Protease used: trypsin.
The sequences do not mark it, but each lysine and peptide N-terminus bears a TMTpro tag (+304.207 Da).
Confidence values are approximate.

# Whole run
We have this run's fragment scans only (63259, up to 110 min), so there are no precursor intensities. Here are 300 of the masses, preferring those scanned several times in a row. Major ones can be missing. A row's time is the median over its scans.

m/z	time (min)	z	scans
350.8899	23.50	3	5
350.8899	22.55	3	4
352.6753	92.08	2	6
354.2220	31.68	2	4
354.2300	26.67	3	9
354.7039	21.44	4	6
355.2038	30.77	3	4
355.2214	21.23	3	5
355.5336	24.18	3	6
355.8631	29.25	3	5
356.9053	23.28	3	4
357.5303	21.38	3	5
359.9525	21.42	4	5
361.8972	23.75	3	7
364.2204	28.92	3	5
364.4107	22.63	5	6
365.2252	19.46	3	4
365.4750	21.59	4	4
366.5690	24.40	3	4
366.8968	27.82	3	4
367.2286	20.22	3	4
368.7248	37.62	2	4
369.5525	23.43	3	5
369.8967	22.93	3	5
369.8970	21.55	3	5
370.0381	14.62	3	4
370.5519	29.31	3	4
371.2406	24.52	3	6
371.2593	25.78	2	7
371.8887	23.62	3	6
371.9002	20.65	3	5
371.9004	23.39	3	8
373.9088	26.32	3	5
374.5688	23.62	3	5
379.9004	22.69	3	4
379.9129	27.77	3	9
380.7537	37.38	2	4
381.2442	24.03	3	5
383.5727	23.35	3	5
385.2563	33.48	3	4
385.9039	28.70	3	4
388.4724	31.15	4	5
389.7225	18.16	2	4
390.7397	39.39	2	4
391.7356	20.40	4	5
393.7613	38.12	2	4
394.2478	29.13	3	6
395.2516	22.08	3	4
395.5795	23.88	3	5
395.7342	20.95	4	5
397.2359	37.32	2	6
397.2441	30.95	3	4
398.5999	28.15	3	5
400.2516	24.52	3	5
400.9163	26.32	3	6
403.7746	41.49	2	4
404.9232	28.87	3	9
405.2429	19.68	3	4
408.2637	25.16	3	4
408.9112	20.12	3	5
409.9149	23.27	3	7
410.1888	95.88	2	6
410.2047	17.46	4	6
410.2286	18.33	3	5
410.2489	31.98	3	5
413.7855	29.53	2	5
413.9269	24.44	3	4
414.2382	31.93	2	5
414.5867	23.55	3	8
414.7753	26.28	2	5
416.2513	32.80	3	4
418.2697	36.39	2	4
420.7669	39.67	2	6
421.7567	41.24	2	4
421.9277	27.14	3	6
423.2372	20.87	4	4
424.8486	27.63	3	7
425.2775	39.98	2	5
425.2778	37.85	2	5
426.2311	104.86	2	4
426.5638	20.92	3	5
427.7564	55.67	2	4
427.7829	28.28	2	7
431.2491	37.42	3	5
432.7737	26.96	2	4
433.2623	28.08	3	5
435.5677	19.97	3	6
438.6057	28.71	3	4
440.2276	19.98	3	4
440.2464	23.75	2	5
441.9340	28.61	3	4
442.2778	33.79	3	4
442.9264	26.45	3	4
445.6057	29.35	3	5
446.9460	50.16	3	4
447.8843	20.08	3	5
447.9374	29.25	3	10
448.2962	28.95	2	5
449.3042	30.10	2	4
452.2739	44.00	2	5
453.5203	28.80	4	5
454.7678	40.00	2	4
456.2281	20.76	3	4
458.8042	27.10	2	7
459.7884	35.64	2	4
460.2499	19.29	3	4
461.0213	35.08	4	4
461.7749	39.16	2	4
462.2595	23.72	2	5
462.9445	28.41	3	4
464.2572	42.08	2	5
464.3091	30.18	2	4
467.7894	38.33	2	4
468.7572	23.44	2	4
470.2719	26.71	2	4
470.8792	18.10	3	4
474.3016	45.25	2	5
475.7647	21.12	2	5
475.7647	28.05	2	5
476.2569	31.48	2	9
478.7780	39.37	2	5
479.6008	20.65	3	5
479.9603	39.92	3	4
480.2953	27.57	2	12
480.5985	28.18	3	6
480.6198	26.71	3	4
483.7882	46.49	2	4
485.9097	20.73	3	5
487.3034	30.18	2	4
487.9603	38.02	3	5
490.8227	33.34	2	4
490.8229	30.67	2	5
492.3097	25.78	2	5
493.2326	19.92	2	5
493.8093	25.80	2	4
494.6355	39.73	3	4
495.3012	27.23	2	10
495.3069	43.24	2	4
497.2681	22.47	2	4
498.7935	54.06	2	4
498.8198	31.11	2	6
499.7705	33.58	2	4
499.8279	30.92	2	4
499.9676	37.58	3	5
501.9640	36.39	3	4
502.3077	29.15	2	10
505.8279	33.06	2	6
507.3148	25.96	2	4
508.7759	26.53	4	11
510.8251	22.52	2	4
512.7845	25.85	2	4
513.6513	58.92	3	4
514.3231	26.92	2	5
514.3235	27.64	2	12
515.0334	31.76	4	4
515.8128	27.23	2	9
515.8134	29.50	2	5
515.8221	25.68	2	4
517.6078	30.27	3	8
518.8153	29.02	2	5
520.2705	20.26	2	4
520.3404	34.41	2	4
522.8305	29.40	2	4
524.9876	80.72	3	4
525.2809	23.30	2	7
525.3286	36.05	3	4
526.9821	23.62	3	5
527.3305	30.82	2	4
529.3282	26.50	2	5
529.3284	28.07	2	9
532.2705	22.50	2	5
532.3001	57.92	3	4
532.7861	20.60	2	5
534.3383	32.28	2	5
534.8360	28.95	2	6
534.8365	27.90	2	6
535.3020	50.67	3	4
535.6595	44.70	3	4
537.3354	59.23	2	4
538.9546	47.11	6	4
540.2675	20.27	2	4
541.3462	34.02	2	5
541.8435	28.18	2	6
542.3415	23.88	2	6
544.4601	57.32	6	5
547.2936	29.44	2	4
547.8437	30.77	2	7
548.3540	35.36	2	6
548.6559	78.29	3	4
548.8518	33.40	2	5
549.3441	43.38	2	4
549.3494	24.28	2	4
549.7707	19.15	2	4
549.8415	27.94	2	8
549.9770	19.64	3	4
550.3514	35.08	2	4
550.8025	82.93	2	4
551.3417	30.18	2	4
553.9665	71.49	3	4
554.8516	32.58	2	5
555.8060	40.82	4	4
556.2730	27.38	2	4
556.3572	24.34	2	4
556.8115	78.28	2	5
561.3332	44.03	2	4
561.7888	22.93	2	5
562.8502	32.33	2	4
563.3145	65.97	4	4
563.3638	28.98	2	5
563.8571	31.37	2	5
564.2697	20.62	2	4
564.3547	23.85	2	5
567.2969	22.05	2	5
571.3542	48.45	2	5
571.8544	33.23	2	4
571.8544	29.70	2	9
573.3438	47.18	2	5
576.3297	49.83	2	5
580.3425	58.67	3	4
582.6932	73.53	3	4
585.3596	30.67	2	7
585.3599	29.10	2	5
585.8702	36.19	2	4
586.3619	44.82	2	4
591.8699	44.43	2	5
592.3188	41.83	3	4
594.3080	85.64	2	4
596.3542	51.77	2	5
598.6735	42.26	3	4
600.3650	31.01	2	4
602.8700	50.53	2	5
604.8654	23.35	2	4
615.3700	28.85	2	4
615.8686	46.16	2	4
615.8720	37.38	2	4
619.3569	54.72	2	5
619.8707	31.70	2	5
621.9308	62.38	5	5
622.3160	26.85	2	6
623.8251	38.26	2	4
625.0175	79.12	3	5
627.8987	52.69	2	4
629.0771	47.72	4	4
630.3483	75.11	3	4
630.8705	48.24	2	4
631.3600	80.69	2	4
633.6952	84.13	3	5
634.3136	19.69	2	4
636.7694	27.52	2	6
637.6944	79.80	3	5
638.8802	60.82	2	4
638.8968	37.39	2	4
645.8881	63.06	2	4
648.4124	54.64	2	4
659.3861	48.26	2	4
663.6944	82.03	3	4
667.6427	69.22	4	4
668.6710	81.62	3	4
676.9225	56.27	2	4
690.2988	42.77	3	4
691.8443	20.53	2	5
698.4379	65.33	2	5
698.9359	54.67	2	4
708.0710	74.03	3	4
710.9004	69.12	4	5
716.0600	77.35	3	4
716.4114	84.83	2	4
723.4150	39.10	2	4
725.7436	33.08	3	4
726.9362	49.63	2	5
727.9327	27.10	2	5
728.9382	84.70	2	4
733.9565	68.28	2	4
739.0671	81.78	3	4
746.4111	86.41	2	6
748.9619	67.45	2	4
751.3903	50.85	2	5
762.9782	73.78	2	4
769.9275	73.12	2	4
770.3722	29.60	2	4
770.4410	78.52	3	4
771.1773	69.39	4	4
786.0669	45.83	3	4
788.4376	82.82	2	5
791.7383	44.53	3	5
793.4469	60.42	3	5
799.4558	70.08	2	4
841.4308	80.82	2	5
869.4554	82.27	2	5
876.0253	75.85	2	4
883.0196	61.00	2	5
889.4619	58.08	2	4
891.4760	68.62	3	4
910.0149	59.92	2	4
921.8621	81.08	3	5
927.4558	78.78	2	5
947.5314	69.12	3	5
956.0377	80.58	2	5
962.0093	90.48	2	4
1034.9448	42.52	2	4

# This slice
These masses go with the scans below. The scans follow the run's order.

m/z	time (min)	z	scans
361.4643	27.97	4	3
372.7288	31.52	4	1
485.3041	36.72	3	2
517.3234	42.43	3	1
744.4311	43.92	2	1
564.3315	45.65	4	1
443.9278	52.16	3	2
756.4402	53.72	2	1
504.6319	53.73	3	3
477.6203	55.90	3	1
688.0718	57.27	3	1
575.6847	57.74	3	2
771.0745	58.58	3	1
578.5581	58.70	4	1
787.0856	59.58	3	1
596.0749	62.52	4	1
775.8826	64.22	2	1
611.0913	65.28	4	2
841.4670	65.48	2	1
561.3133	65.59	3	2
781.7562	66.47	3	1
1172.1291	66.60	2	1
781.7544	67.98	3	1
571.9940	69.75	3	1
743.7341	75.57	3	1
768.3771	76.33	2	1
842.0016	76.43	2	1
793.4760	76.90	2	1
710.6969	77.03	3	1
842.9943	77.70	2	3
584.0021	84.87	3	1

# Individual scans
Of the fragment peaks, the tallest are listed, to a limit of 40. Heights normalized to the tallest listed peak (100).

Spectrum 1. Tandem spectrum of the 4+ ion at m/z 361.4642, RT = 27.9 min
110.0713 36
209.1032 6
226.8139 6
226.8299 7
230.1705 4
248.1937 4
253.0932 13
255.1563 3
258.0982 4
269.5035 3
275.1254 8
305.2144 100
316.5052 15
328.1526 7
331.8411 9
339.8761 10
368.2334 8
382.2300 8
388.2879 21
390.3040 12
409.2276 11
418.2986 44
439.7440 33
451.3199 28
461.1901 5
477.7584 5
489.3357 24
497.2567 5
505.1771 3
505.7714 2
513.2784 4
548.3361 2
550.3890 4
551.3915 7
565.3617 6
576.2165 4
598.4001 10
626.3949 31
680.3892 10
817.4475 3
Ion assignments: 305.2144 (intact tag) | 418.2986 (b1) | 110.0713 (immonium H) | 439.7440 (b5^2+) | 626.3949 (b3) | 451.3199 (y1) | 489.3357 (b2) | 253.0932 (int HD) | 390.3040 (a1) | 409.2276 (y4^2+) | 598.4001 (a3) | 680.3892 (y3) | 275.1254 (int HH) | 382.2300 (b4^2+) | 209.1032 (int AH) | 565.3617 (y2) | 477.7584 (y5^2+) | 461.1901 (int AHHD) | 513.2784 (y6^2+) | 255.1563 (b4^3+) | 817.4475 (y4) | 548.3361 (y2-NH3)
Best match: LAHHDNK
Assignment confidence: 99%

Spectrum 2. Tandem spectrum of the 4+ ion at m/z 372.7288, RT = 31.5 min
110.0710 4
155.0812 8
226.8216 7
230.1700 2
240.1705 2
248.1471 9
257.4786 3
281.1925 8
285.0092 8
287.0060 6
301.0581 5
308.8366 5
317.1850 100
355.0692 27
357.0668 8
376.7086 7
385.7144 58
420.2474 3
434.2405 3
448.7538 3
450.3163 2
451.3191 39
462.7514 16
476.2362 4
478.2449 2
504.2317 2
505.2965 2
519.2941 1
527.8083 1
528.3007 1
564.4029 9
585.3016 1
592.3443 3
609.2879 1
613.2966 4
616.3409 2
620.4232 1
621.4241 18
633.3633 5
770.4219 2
Ion assignments: 317.1850 (b3^2+) | 385.7144 (b4^2+) | 451.3191 (y1) | 621.4241 (y3) | 462.7514 (b6^2+) | 564.4029 (y2) | 155.0812 (int PG) | 376.7086 (b4-H2O^2+) | 633.3633 (b3) | 308.8366 (b6^3+) | 110.0710 (immonium H) | 257.4786 (b4^3+) | 434.2405 (b5^2+) | 616.3409 (b3-NH3) | 770.4219 (b4) | 519.2941 (b7^2+)
Best match: RGDHPGIK
Assignment confidence: 99%

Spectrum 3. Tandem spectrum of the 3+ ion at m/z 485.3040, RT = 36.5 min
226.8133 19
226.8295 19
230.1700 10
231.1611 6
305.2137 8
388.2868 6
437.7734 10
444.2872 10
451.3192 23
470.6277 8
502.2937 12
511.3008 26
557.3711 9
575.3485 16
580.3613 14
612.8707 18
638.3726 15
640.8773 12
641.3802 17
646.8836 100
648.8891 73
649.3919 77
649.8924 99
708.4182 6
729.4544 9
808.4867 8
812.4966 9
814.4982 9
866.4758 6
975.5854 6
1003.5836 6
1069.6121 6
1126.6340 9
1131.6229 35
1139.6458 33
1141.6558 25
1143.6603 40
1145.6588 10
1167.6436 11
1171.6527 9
Ion assignments: 451.3192 (y1) | 580.3613 (y2) | 502.2937 (b6^2+) | 437.7734 (b5^2+) | 729.4544 (b4-NH3) | 557.3711 (b2-NH3) | 305.2137 (intact tag) | 975.5854 (y6-H2O) | 708.4182 (y3) | 1003.5836 (b6) | 231.1611 (b1^2+)
Best match: RITAQEK
Assignment confidence: 90%

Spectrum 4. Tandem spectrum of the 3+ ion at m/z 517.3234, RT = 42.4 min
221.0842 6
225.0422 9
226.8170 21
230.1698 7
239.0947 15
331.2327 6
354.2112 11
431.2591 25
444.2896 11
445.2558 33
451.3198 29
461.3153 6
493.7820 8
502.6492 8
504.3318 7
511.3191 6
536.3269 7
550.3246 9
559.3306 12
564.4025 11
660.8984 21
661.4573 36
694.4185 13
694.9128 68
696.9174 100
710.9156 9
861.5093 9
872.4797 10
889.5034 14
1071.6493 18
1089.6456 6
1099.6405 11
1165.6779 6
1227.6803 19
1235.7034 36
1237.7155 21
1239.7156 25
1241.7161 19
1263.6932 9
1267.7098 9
Ion assignments: 661.4573 (y3) | 445.2558 (b5^2+) | 451.3198 (y1) | 1071.6493 (a7) | 889.5034 (b5) | 564.4025 (y2) | 1099.6405 (b7) | 872.4797 (b5-NH3) | 861.5093 (a5) | 550.3246 (b7^2+) | 493.7820 (b6^2+) | 536.3269 (y7-H2O^2+) | 461.3153 (b1) | 1089.6456 (y7) | 511.3191 (parent-H2O^3+) | 331.2327 (y3^2+)
Best match: RPTTEPLK
Assignment confidence: 95%

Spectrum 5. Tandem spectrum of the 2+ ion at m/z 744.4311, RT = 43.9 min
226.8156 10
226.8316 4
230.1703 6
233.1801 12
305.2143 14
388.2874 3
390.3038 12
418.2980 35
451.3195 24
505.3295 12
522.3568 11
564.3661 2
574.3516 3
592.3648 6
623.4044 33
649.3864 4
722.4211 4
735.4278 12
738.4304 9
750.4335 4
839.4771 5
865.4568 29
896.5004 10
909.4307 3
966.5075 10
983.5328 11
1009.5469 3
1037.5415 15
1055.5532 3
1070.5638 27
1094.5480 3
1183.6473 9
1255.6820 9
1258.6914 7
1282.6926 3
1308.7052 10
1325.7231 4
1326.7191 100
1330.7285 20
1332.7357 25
Ion assignments: 418.2980 (b1) | 623.4044 (y3) | 865.4568 (b6) | 1070.5638 (y8) | 451.3195 (y1) | 1037.5415 (b8) | 305.2143 (intact tag) | 505.3295 (b2) | 735.4278 (parent-H2O^2+) | 390.3038 (a1) | 522.3568 (y2) | 983.5328 (y7) | 896.5004 (y6) | 966.5075 (b7) | 738.4304 (y4) | 592.3648 (b3) | 839.4771 (y5) | 649.3864 (b4) | 750.4335 (b5) | 1009.5469 (a8) | 574.3516 (b3-H2O) | 564.3661 (a3)
Best match: LSSGTDTAK
Assignment confidence: 99%

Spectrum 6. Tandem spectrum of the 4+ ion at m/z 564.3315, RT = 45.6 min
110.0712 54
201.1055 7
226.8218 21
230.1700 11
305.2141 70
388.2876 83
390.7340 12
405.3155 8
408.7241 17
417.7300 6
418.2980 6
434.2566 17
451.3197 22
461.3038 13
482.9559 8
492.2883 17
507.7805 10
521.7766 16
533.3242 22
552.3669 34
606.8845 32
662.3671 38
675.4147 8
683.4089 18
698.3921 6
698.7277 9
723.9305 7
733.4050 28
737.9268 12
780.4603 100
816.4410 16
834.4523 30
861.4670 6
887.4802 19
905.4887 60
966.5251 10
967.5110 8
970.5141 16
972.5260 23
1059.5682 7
Ion assignments: 780.4603 (y4) | 305.2141 (intact tag) | 905.4887 (b6) | 110.0712 (immonium H) | 662.3671 (b3) | 552.3669 (y2) | 606.8845 (y5^2+) | 834.4523 (b5) | 733.4050 (b4) | 533.3242 (b2) | 451.3197 (y1) | 887.4802 (b6-H2O) | 683.4089 (y3) | 434.2566 (b1) | 492.2883 (b8^3+) | 816.4410 (b5-H2O) | 521.7766 (b7^2+) | 737.9268 (b8^2+) | 390.7340 (y4^2+) | 675.4147 (y6^2+)
Best match: EVEATAHKPMTK
Assignment confidence: 99%

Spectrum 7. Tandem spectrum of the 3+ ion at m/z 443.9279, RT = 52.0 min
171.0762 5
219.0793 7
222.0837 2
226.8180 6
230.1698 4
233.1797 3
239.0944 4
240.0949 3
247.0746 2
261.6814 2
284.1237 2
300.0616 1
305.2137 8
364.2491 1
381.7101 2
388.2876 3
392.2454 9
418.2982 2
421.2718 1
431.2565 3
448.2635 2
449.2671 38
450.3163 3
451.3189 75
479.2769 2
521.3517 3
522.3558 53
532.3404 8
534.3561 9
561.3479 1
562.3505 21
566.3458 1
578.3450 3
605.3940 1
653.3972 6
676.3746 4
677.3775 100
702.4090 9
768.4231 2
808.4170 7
Ion assignments: 677.3775 (b4) | 451.3189 (y1) | 522.3558 (y2) | 449.2671 (b2) | 562.3505 (b3) | 534.3561 (a3) | 392.2454 (b1) | 305.2137 (intact tag) | 219.0793 (int DM-CO) | 808.4170 (b5) | 653.3972 (y3) | 431.2565 (b2-H2O) | 768.4231 (y4) | 247.0746 (int DM) | 261.6814 (y2^2+) | 421.2718 (a2) | 364.2491 (a1)
Best match: SGIDMAK
Assignment confidence: 99%

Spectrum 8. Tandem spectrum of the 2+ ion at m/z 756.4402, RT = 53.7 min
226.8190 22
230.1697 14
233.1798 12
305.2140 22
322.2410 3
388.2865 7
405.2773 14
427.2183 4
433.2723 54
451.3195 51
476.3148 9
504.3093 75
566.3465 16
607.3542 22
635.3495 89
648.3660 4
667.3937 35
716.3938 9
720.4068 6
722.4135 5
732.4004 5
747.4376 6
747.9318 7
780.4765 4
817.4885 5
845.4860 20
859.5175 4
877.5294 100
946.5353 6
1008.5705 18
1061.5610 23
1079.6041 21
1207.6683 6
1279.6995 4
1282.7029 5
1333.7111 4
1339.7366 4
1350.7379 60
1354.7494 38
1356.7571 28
Ion assignments: 877.5294 (y5) | 635.3495 (b3) | 504.3093 (b2) | 433.2723 (b1) | 451.3195 (y1) | 667.3937 (y3) | 1061.5610 (b7) | 607.3542 (a3) | 305.2140 (intact tag) | 1079.6041 (y7) | 845.4860 (b5) | 1008.5705 (y6) | 566.3465 (y2) | 405.2773 (a1) | 476.3148 (a2) | 747.9318 (parent-NH3^2+) | 747.4376 (parent-H2O^2+) | 946.5353 (b6) | 817.4885 (a5) | 732.4004 (b4) | 859.5175 (y5-H2O) | 780.4765 (y4) | 427.2183 (int PITD)
Best match: QAMPITDK
Assignment confidence: 99%

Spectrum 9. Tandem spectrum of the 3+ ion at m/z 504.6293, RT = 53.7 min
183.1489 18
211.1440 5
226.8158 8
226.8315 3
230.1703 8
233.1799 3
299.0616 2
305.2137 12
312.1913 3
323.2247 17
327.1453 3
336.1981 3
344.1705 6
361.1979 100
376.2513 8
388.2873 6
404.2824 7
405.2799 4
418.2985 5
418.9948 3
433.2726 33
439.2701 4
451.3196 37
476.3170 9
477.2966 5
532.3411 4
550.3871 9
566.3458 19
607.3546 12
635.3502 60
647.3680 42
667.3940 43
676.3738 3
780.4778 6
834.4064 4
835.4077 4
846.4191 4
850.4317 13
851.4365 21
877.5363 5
Same neutral mass as scan 8, at another charge and at about the same time. Recurring here: that scan's b1, b3, y1, y2, y3, y4 and y5.
Ion assignments: 635.3502 (b3) | 667.3940 (y3) | 451.3196 (y1) | 433.2726 (b1) | 566.3458 (y2) | 183.1489 (int PI-CO) | 607.3546 (a3) | 305.2137 (intact tag) | 476.3170 (a2) | 780.4778 (y4) | 877.5363 (y5) | 211.1440 (int PI) | 439.2701 (y5^2+) | 405.2799 (a1) | 312.1913 (int PIT)
Best match: QAMPITDK
Assignment confidence: 99%

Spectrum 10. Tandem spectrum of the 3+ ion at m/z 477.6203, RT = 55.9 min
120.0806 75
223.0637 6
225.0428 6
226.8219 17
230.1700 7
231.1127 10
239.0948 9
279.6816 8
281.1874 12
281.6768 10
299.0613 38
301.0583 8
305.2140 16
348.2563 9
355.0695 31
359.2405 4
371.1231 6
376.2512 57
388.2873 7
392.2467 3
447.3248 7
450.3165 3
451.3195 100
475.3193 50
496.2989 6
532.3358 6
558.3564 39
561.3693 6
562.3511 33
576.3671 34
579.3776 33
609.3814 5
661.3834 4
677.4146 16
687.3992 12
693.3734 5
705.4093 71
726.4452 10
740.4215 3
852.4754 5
Ion assignments: 451.3195 (y1) | 120.0806 (immonium F) | 705.4093 (b4) | 376.2512 (b1) | 475.3193 (b2) | 558.3564 (b3-H2O) | 576.3671 (b3) | 562.3511 (y2-NH3) | 579.3776 (y2) | 677.4146 (a4) | 305.2140 (intact tag) | 687.3992 (b4-H2O) | 726.4452 (y3) | 281.6768 (y2-NH3^2+) | 348.2563 (a1) | 447.3248 (a2) | 561.3693 (y2-H2O) | 852.4754 (b5)
Best match: AVTEFQK
Assignment confidence: 99%

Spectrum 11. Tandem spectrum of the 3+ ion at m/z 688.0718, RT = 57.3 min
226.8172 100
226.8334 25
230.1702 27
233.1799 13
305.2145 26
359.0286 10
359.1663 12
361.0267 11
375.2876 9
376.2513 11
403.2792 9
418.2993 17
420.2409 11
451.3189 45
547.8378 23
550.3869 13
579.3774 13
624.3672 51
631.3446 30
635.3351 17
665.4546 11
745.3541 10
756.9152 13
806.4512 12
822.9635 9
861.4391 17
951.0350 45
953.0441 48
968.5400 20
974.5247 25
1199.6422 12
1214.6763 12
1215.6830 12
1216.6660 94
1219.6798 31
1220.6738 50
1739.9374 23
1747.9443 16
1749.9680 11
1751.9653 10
Ion assignments: 451.3189 (y1) | 305.2145 (intact tag) | 547.8378 (b4^2+) | 968.5400 (y6) | 418.2993 (b1) | 550.3869 (y2) | 756.9152 (b8^2+) | 806.4512 (b9^2+) | 822.9635 (y9^2+)
Best match: IEKDTMGEVK
Assignment confidence: 90%

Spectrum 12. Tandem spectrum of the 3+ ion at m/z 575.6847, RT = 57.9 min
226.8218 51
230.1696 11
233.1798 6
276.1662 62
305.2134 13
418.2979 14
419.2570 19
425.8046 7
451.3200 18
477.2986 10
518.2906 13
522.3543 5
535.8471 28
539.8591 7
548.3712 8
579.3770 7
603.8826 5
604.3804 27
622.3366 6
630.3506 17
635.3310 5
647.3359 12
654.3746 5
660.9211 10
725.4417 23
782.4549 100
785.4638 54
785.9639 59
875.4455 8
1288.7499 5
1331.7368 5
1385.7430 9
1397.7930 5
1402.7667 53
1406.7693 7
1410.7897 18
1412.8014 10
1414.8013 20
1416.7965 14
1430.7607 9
Ion assignments: 276.1662 (y2) | 604.3804 (b5^2+) | 725.4417 (b7^2+) | 418.2979 (b1) | 518.2906 (y4) | 305.2134 (intact tag) | 647.3359 (y5) | 660.9211 (b6^2+) | 875.4455 (y7) | 539.8591 (b4^2+) | 425.8046 (b2^2+) | 654.3746 (y8^2+)
Best match: IKVEELETR
Assignment confidence: 99%

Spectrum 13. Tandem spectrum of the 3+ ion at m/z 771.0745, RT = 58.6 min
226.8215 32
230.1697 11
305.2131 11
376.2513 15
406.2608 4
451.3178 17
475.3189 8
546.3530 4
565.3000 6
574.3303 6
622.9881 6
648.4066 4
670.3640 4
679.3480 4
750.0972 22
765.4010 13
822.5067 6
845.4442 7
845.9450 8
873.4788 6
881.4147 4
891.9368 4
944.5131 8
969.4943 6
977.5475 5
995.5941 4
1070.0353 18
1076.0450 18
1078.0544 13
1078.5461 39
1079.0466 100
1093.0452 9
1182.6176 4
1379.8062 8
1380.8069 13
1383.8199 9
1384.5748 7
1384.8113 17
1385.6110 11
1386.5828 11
Ion assignments: 765.4010 (parent-NH3^3+) | 305.2131 (intact tag) | 845.9450 (y15^2+ 13C) | 944.5131 (y9) | 845.4442 (y15^2+) | 873.4788 (y8) | 574.3303 (y5) | 565.3000 (b7^2+) | 406.2608 (b1) | 1182.6176 (y11) | 679.3480 (b4)
Best match: TSEGFFRTHAGIEQAISR
Assignment confidence: 90%

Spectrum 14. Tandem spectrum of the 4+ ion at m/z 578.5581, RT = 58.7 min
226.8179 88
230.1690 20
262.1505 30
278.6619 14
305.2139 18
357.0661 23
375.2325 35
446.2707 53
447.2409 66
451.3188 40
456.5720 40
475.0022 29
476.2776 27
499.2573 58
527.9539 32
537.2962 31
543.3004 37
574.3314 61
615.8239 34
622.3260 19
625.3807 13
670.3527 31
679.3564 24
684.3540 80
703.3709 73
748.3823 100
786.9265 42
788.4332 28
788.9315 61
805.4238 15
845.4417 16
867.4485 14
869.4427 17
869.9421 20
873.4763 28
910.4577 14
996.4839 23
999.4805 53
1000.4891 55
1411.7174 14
The same neutral mass as scan 13, at another charge and at about the same time. Shared peaks include scan 13's b4, y5, y8 and y15^2+.
Ion assignments: 748.3823 (b11^2+) | 684.3540 (b9^2+) | 703.3709 (y6) | 574.3314 (y5) | 499.2573 (b11^3+) | 446.2707 (y4) | 456.5720 (b9^3+) | 375.2325 (y3) | 615.8239 (b8^2+) | 262.1505 (y2) | 873.4763 (y8) | 679.3564 (b4) | 869.9421 (b13^2+ 13C) | 305.2139 (intact tag) | 869.4427 (b13^2+) | 845.4417 (y15^2+) | 278.6619 (y5-H2O^2+)
Best match: TSEGFFRTHAGIEQAISR
Assignment confidence: 99%

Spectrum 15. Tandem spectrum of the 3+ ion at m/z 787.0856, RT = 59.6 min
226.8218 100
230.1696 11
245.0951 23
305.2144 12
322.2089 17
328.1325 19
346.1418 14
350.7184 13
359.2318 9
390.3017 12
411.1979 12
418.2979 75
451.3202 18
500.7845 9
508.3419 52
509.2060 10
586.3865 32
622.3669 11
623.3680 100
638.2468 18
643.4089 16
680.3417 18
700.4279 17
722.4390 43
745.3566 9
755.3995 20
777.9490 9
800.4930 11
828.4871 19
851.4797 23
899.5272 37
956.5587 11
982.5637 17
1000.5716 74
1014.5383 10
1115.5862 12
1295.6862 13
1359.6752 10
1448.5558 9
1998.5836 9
Ion assignments: 623.3680 (y3) | 418.2979 (b1) | 1000.5716 (b8) | 508.3419 (y2) | 722.4390 (y4) | 899.5272 (b7) | 586.3865 (b3) | 245.0951 (int PM(+15.99)) | 851.4797 (y5) | 328.1325 (int TPM(+15.99)-H2O) | 828.4871 (b6) | 451.3202 (y1) | 638.2468 (int PM(+15.99)TYE) | 680.3417 (y9^2+) | 982.5637 (b8-H2O) | 700.4279 (b5) | 643.4089 (b4) | 346.1418 (int TPM(+15.99)) | 1295.6862 (y9-CH4SO) | 305.2144 (intact tag) | 1115.5862 (y7) | 390.3017 (a1) | 411.1979 (int PAGGQ) | 800.4930 (a6) | 1014.5383 (y6) | 1359.6752 (y9) | 509.2060 (int PM(+15.99)TY)
Best match: LPAGGQATPM(+15.99)TYEVN(+0.98)GK
Assignment confidence: 90%
Could also be: LPAGGQATP(+15.99)MTYEVN(+0.98)GK (5%)

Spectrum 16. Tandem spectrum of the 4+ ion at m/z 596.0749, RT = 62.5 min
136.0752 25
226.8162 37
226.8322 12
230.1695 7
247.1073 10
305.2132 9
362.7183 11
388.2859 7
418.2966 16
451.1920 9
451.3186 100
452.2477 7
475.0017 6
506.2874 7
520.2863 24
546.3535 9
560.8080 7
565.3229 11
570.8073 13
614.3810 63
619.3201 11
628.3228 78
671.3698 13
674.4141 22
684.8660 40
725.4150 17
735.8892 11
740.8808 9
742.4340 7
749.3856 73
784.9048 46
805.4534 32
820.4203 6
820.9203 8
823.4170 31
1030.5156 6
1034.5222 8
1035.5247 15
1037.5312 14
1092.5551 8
Ion assignments: 451.3186 (y1) | 628.3228 (b8^2+) | 749.3856 (b10^2+) | 614.3810 (y2) | 784.9048 (b11^2+) | 684.8660 (b9^2+) | 805.4534 (b4) | 136.0752 (immonium Y) | 520.2863 (b6^2+) | 674.4141 (b3) | 725.4150 (y3-NH3) | 418.2966 (b1) | 570.8073 (b7^2+) | 619.3201 (b8-H2O^2+) | 451.1920 (int PHTD) | 546.3535 (b2) | 305.2132 (intact tag) | 820.9203 (b12^2+ 13C) | 742.4340 (y3) | 820.4203 (b12^2+)
Best match: LQQMPHTDLEAAQYK
Assignment confidence: 99%

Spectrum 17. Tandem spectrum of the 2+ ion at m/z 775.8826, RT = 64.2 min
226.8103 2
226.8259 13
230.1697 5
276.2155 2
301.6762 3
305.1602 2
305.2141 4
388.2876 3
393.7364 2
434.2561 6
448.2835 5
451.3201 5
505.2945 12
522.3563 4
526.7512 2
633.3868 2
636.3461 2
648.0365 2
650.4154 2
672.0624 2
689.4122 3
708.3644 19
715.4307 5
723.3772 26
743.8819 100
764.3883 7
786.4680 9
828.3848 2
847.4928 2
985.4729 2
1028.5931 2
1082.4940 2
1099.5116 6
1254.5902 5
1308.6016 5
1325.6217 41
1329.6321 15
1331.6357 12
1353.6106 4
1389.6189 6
Ion assignments: 743.8819 (parent-CH4SO^2+) | 723.3772 (y6) | 764.3883 (b4-CH4SO) | 1099.5116 (y9) | 305.2141 (intact tag) | 305.1602 (y2-NH3) | 985.4729 (y8) | 1082.4940 (y9-NH3) | 828.3848 (b4) | 636.3461 (y5)
Best match: M(+15.99)NFDSNSLFR
Assignment confidence: 90%
Likely also present: EAPLAIELDHDKVM(+15.99)NM(+15.99)QAK (4+), giving 451.3201 (y1) | 505.2945 (b2) | 522.3563 (y2) | 650.4154 (y3) | 715.4307 (b4) | 786.4680 (b5) | 1028.5931 (b7)

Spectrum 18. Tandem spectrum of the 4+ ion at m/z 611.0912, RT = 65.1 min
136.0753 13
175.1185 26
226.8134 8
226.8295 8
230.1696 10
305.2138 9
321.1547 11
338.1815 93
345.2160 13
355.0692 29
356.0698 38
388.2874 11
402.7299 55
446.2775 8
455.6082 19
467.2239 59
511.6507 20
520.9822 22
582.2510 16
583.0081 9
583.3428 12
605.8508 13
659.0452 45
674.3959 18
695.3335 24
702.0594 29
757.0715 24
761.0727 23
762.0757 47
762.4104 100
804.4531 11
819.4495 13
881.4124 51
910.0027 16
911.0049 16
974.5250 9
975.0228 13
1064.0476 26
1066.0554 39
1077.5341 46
Ion assignments: 338.1815 (y2) | 467.2239 (y3) | 402.7299 (b4^2+) | 881.4124 (y6) | 1077.5341 (y8) | 659.0452 (b11^3+) | 702.0594 (b12^3+) | 175.1185 (y1) | 695.3335 (y5) | 520.9822 (b8^3+) | 455.6082 (b6^3+) | 674.3959 (b6-NH3^2+) | 582.2510 (y4) | 136.0753 (immonium Y) | 819.4495 (y10^2+) | 345.2160 (b3^2+) | 583.3428 (b9^3+ 13C) | 804.4531 (b4) | 321.1547 (y2-NH3) | 583.0081 (b9^3+) | 305.2138 (intact tag)
Best match: LRDDKQPVWLDEYR
Assignment confidence: 99%

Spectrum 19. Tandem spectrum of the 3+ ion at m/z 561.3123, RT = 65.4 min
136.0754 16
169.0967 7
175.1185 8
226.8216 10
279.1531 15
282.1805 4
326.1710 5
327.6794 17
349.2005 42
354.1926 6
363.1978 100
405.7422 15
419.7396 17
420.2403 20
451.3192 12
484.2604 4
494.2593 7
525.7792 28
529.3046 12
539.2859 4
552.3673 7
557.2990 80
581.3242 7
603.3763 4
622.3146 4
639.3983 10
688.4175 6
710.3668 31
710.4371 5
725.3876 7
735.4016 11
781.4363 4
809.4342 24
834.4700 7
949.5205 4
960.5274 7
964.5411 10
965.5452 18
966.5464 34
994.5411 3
Ion assignments: 710.3668 (b3) | 809.4342 (b4) | 136.0754 (immonium Y) | 451.3192 (y1) | 639.3983 (y3) | 581.3242 (b2) | 552.3673 (y2) | 710.4371 (y4) | 781.4363 (a4)
Best match: FEEVYASTK
Assignment confidence: 99%

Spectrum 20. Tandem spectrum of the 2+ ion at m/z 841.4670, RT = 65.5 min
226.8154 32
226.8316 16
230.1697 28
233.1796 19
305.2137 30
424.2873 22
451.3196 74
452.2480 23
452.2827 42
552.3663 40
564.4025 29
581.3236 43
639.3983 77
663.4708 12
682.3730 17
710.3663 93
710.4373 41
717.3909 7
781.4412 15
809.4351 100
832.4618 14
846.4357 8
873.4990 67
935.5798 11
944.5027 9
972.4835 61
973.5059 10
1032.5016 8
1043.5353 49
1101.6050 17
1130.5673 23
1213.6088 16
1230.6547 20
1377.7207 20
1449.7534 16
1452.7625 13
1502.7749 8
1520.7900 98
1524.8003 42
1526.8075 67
Same neutral mass as scan 19, in a different charge state and at about the same time. The peaks in common include scan 19's b2, b3, b4, y1, y2, y3 and y4.
Ion assignments: 809.4351 (b4) | 710.3663 (b3) | 639.3983 (y3) | 451.3196 (y1) | 873.4990 (y5) | 1043.5353 (b6) | 581.3236 (b2) | 452.2827 (b1) | 710.4373 (y4) | 552.3663 (y2) | 305.2137 (intact tag) | 1130.5673 (b7) | 424.2873 (a1) | 1230.6547 (y8) | 1101.6050 (y7) | 682.3730 (a3) | 1213.6088 (b8-H2O) | 781.4412 (a4) | 832.4618 (parent-H2O^2+)
Best match: FEEVYASTK
Assignment confidence: 99%

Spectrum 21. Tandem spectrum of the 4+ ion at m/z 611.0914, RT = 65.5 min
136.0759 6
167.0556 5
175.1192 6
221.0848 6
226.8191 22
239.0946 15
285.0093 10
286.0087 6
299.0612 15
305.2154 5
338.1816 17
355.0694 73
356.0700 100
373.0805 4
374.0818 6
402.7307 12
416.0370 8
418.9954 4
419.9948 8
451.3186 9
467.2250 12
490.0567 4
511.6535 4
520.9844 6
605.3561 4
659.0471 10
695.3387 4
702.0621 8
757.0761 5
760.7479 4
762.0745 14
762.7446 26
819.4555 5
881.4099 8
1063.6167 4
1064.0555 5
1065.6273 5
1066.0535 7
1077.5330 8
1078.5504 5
The same precursor as scan 18 and at about the same time. Recurring here: scan 18's b12^3+, y1, y2, y3, y5, y6, y8 and y10^2+.
Ion assignments: 338.1816 (y2) | 402.7307 (b4^2+) | 467.2250 (y3) | 659.0471 (b11^3+) | 881.4099 (y6) | 702.0621 (b12^3+) | 1077.5330 (y8) | 136.0759 (immonium Y) | 520.9844 (b8^3+) | 175.1192 (y1) | 305.2154 (intact tag) | 819.4555 (y10^2+) | 695.3387 (y5)
Best match: LRDDKQPVWLDEYR
Assignment confidence: 99%

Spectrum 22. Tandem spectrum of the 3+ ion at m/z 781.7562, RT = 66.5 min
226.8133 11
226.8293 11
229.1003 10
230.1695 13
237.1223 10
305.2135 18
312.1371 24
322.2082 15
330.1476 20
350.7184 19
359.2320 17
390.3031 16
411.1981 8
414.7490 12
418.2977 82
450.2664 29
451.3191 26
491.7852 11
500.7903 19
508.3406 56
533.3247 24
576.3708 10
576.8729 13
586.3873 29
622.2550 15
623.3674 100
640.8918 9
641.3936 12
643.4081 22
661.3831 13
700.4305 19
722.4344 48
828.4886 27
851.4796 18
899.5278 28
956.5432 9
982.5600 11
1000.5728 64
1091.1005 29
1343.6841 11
Relative to scan 15, this peptide measures about 15.99 Da lighter. Shared peaks include that scan's b6, b7, b8, y1, y2, y3, y4 and y5. Shifted by that mass: that scan's y9 to 1343.6841.
Ion assignments: 623.3674 (y3) | 418.2977 (b1) | 1000.5728 (b8) | 508.3406 (y2) | 722.4344 (y4) | 586.3873 (b3) | 899.5278 (b7) | 828.4886 (b6) | 451.3191 (y1) | 312.1371 (int TPM-H2O) | 643.4081 (b4) | 330.1476 (int TPM) | 700.4305 (b5) | 305.2135 (intact tag) | 851.4796 (y5) | 390.3031 (a1) | 622.2550 (int PMTYE) | 1343.6841 (y9) | 982.5600 (b8-H2O) | 229.1003 (int PM) | 411.1981 (int PAGGQ)
Best match: LPAGGQATPMTYEVN(+0.98)GK
Assignment confidence: 99%

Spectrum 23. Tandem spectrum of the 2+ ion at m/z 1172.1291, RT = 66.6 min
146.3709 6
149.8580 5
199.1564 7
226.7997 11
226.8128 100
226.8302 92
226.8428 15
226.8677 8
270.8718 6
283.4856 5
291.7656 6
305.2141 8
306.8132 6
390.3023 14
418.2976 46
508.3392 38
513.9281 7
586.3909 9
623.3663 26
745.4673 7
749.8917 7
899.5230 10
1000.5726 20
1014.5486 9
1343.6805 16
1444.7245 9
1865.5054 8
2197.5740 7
Same neutral mass as scan 22, at another charge and at about the same time. Shared peaks include that scan's b1, b3, b7, b8, y2, y3 and y9.
Ion assignments: 418.2976 (b1) | 508.3392 (y2) | 623.3663 (y3) | 1000.5726 (b8) | 1343.6805 (y9) | 390.3023 (a1) | 899.5230 (b7) | 586.3909 (b3) | 1014.5486 (y6) | 1444.7245 (y10) | 305.2141 (intact tag)
Best match: LPAGGQATPMTYEVN(+0.98)GK
Assignment confidence: 90%

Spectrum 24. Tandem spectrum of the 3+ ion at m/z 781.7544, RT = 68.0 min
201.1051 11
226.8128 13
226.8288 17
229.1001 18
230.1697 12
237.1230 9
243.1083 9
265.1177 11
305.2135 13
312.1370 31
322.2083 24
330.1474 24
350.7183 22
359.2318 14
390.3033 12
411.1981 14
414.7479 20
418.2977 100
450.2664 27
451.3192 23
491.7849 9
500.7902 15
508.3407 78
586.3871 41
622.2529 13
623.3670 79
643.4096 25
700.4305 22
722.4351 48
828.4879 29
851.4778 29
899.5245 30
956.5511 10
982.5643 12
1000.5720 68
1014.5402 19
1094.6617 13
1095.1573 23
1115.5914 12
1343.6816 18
The same neutral mass as scan 23, in a different charge state. Recurring here: that scan's b1, b3, b7, b8, y2, y3, y6 and y9.
Ion assignments: 418.2977 (b1) | 623.3670 (y3) | 508.3407 (y2) | 1000.5720 (b8) | 722.4351 (y4) | 586.3871 (b3) | 312.1370 (int TPM-H2O) | 899.5245 (b7) | 828.4879 (b6) | 851.4778 (y5) | 643.4096 (b4) | 330.1474 (int TPM) | 451.3192 (y1) | 700.4305 (b5) | 1014.5402 (y6) | 1343.6816 (y9) | 229.1001 (int PM) | 411.1981 (int PAGGQ) | 305.2135 (intact tag) | 622.2529 (int PMTYE) | 1115.5914 (y7) | 390.3033 (a1) | 982.5643 (b8-H2O) | 201.1051 (int PM-CO) | 265.1177 (int TY) | 243.1083 (int GGQ) | 237.1230 (int TY-CO)
Best match: LPAGGQATPMTYEVN(+0.98)GK
Assignment confidence: 99%

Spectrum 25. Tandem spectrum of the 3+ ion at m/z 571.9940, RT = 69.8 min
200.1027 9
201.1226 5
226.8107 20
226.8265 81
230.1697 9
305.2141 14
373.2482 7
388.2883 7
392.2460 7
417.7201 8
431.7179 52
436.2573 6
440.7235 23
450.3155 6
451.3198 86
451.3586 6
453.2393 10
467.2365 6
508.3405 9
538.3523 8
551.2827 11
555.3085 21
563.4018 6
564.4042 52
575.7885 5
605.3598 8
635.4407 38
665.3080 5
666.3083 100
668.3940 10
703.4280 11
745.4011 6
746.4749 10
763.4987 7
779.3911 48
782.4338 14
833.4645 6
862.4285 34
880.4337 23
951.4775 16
Ion assignments: 666.3083 (b3) | 451.3198 (y1) | 564.4042 (y2) | 779.3911 (b4) | 635.4407 (y3) | 862.4285 (b5-H2O) | 880.4337 (b5) | 951.4775 (b6) | 305.2141 (intact tag) | 551.2827 (b2) | 746.4749 (y4-NH3) | 200.1027 (int AQ) | 763.4987 (y4) | 436.2573 (b1)
Best match: MDDLTAQALK
Assignment confidence: 99%

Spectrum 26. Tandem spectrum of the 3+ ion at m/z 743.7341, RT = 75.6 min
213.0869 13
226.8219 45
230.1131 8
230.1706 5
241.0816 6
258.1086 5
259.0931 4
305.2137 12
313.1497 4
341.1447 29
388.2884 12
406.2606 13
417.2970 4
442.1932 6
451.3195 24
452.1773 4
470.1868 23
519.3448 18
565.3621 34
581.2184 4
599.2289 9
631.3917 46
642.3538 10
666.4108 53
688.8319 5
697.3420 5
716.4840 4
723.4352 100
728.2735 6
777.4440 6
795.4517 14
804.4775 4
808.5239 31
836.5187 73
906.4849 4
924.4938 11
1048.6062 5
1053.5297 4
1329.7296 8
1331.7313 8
Ion assignments: 723.4352 (b4) | 836.5187 (b5) | 666.4108 (b3) | 565.3621 (y2) | 808.5239 (a5) | 341.1447 (int PDQ) | 451.3195 (y1) | 470.1868 (int PDQE) | 519.3448 (b2) | 795.4517 (y4) | 213.0869 (int PD) | 406.2606 (b1) | 305.2137 (intact tag) | 924.4938 (y5) | 599.2289 (int PDQEE) | 230.1131 (int QE-CO) | 777.4440 (y4-H2O) | 241.0816 (int EE-H2O) | 728.2735 (int PDQEEE) | 1048.6062 (b7) | 688.8319 (y9-NH3^2+) | 258.1086 (int QE) | 697.3420 (y9^2+) | 259.0931 (int EE) | 906.4849 (y5-H2O) | 1053.5297 (y6)
Best match: TLFGIPDQEEETNK
Assignment confidence: 99%

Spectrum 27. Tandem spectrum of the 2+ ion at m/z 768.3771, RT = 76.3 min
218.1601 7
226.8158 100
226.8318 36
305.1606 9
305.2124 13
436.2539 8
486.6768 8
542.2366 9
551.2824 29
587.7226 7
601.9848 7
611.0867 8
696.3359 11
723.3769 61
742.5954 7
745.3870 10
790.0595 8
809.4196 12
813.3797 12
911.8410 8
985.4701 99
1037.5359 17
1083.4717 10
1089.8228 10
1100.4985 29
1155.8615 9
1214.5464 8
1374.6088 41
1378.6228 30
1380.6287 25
Against scan 17, the neutral mass is about 15.01 Da lighter. Shared peaks include scan 17's y6 and y8. Shifted by that mass: scan 17's b4 to 813.3797.
Ion assignments: 985.4701 (y8) | 723.3769 (y6) | 1100.4985 (y9) | 551.2824 (b2) | 305.2124 (intact tag) | 813.3797 (b4) | 1083.4717 (b7-H2O) | 542.2366 (y9-NH3^2+) | 305.1606 (y2-NH3) | 436.2539 (b1)
Best match: MN(+0.98)FDSNSLFR
Assignment confidence: 80%

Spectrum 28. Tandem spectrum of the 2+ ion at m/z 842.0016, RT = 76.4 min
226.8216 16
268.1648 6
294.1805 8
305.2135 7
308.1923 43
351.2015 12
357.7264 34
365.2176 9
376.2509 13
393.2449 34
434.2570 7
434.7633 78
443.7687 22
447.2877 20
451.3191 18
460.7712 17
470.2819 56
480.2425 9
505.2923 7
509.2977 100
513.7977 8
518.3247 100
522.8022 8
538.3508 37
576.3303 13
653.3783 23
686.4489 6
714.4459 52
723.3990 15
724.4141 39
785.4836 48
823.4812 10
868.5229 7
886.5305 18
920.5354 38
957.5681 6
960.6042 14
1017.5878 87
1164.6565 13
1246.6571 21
Ion assignments: 451.3191 (y1) | 723.3990 (b4) | 960.6042 (y6) | 576.3303 (b3) | 305.2135 (intact tag) | 505.2923 (b2) | 434.2570 (b1)
Best match: EAAFPAVLEK
Assignment confidence: 90%
Likely also present: AAAPVATASSDIFPPVADSK (3+), giving 447.2877 (b2) | 518.3247 (b3) | 538.3508 (y2) | 653.3783 (y3) | 714.4459 (b5) | 724.4141 (y4) | 785.4836 (b6) | 823.4812 (y5) | 886.5305 (b7) | 920.5354 (y6) | 957.5681 (b8) | 1017.5878 (y7) | 1164.6565 (y8) | 1246.6571 (b11)

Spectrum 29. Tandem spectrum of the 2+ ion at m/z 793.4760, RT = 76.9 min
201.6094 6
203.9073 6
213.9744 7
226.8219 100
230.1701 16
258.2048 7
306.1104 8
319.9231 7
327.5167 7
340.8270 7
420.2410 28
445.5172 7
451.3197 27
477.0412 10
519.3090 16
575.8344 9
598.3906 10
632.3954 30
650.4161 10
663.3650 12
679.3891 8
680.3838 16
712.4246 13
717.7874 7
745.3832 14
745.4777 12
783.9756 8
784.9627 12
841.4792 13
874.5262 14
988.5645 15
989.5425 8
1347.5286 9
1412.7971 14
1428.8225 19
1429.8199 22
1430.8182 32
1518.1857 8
Ion assignments: 632.3954 (b3) | 420.2410 (b1) | 451.3197 (y1) | 519.3090 (b2) | 988.5645 (b6) | 874.5262 (b5) | 712.4246 (y3) | 841.4792 (y4) | 745.4777 (b4) | 784.9627 (parent-NH3^2+) | 598.3906 (y2)
Best match: DVLIENFK
Assignment confidence: 99%

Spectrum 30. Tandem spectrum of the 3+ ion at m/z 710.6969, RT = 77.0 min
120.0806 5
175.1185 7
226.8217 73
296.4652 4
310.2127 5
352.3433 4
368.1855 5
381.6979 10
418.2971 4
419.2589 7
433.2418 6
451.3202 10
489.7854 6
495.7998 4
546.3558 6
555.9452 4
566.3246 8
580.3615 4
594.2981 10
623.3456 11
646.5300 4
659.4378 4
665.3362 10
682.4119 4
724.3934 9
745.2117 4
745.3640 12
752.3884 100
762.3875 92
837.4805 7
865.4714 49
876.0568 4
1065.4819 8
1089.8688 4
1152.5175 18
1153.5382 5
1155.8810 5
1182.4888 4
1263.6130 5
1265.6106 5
Ion assignments: 752.3884 (b4) | 762.3875 (y7) | 865.4714 (b5) | 1152.5175 (y11) | 745.3640 (y7-NH3) | 623.3456 (b3) | 665.3362 (y6) | 381.6979 (y7^2+) | 594.2981 (y5) | 724.3934 (a4) | 566.3246 (b2) | 837.4805 (a5) | 175.1185 (y1) | 419.2589 (b1) | 120.0806 (immonium F) | 1265.6106 (y12)
Best match: NFGEIISSTDPAGSFQR
Assignment confidence: 99%

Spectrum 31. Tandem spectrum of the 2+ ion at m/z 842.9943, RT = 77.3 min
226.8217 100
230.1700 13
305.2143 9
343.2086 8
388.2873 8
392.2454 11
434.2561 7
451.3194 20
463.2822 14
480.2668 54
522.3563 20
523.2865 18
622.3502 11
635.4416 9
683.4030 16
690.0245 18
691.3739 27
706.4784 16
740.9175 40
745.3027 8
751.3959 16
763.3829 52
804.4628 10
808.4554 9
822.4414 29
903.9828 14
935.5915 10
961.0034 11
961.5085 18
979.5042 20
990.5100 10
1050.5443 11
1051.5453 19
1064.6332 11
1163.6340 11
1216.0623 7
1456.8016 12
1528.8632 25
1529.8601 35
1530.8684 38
Ion assignments: 451.3194 (y1) | 979.5042 (b6) | 522.3563 (y2) | 523.2865 (b2) | 751.3959 (b4) | 706.4784 (y4) | 392.2454 (b1) | 1050.5443 (b7) | 1163.6340 (b8) | 622.3502 (b3) | 635.4416 (y3) | 305.2143 (intact tag)
Best match: SMVELDALAK
Assignment confidence: 99%

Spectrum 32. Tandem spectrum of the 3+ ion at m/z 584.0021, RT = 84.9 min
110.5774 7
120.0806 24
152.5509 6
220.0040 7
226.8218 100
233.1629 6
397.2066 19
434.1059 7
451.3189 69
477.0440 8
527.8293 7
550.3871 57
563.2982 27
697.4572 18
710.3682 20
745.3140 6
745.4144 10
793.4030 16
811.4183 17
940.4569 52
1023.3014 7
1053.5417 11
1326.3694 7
Ion assignments: 451.3189 (y1) | 550.3871 (y2) | 940.4569 (b5) | 563.2982 (b2) | 120.0806 (immonium F) | 710.3682 (b3) | 697.4572 (y3) | 811.4183 (b4) | 793.4030 (b4-H2O) | 1053.5417 (b6)
Best match: Q(+0.98)EFTELFVK
Assignment confidence: 98%

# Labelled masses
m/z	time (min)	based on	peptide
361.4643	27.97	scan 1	LAHHDNK
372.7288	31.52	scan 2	RGDHPGIK
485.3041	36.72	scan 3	RITAQEK
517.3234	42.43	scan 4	RPTTEPLK
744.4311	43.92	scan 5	LSSGTDTAK
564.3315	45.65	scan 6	EVEATAHKPMTK
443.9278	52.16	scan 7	SGIDMAK
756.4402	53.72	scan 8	QAMPITDK
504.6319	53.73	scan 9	QAMPITDK
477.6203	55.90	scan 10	AVTEFQK
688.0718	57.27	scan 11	IEKDTMGEVK
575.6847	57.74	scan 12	IKVEELETR
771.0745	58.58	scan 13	TSEGFFRTHAGIEQAISR
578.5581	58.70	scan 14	TSEGFFRTHAGIEQAISR
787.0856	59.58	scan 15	LPAGGQATPM(+15.99)TYEVN(+0.98)GK (site uncertain)
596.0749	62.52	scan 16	LQQMPHTDLEAAQYK
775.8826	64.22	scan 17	M(+15.99)NFDSNSLFR
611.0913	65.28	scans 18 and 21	LRDDKQPVWLDEYR
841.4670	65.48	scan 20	FEEVYASTK
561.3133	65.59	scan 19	FEEVYASTK
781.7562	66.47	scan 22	LPAGGQATPMTYEVN(+0.98)GK
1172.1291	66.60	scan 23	LPAGGQATPMTYEVN(+0.98)GK
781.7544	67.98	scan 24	LPAGGQATPMTYEVN(+0.98)GK
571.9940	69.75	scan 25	MDDLTAQALK
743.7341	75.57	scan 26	TLFGIPDQEEETNK
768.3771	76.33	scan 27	MN(+0.98)FDSNSLFR (uncertain)
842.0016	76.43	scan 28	EAAFPAVLEK
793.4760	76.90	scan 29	DVLIENFK
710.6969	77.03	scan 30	NFGEIISSTDPAGSFQR
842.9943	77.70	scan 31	SMVELDALAK
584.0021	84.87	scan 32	Q(+0.98)EFTELFVK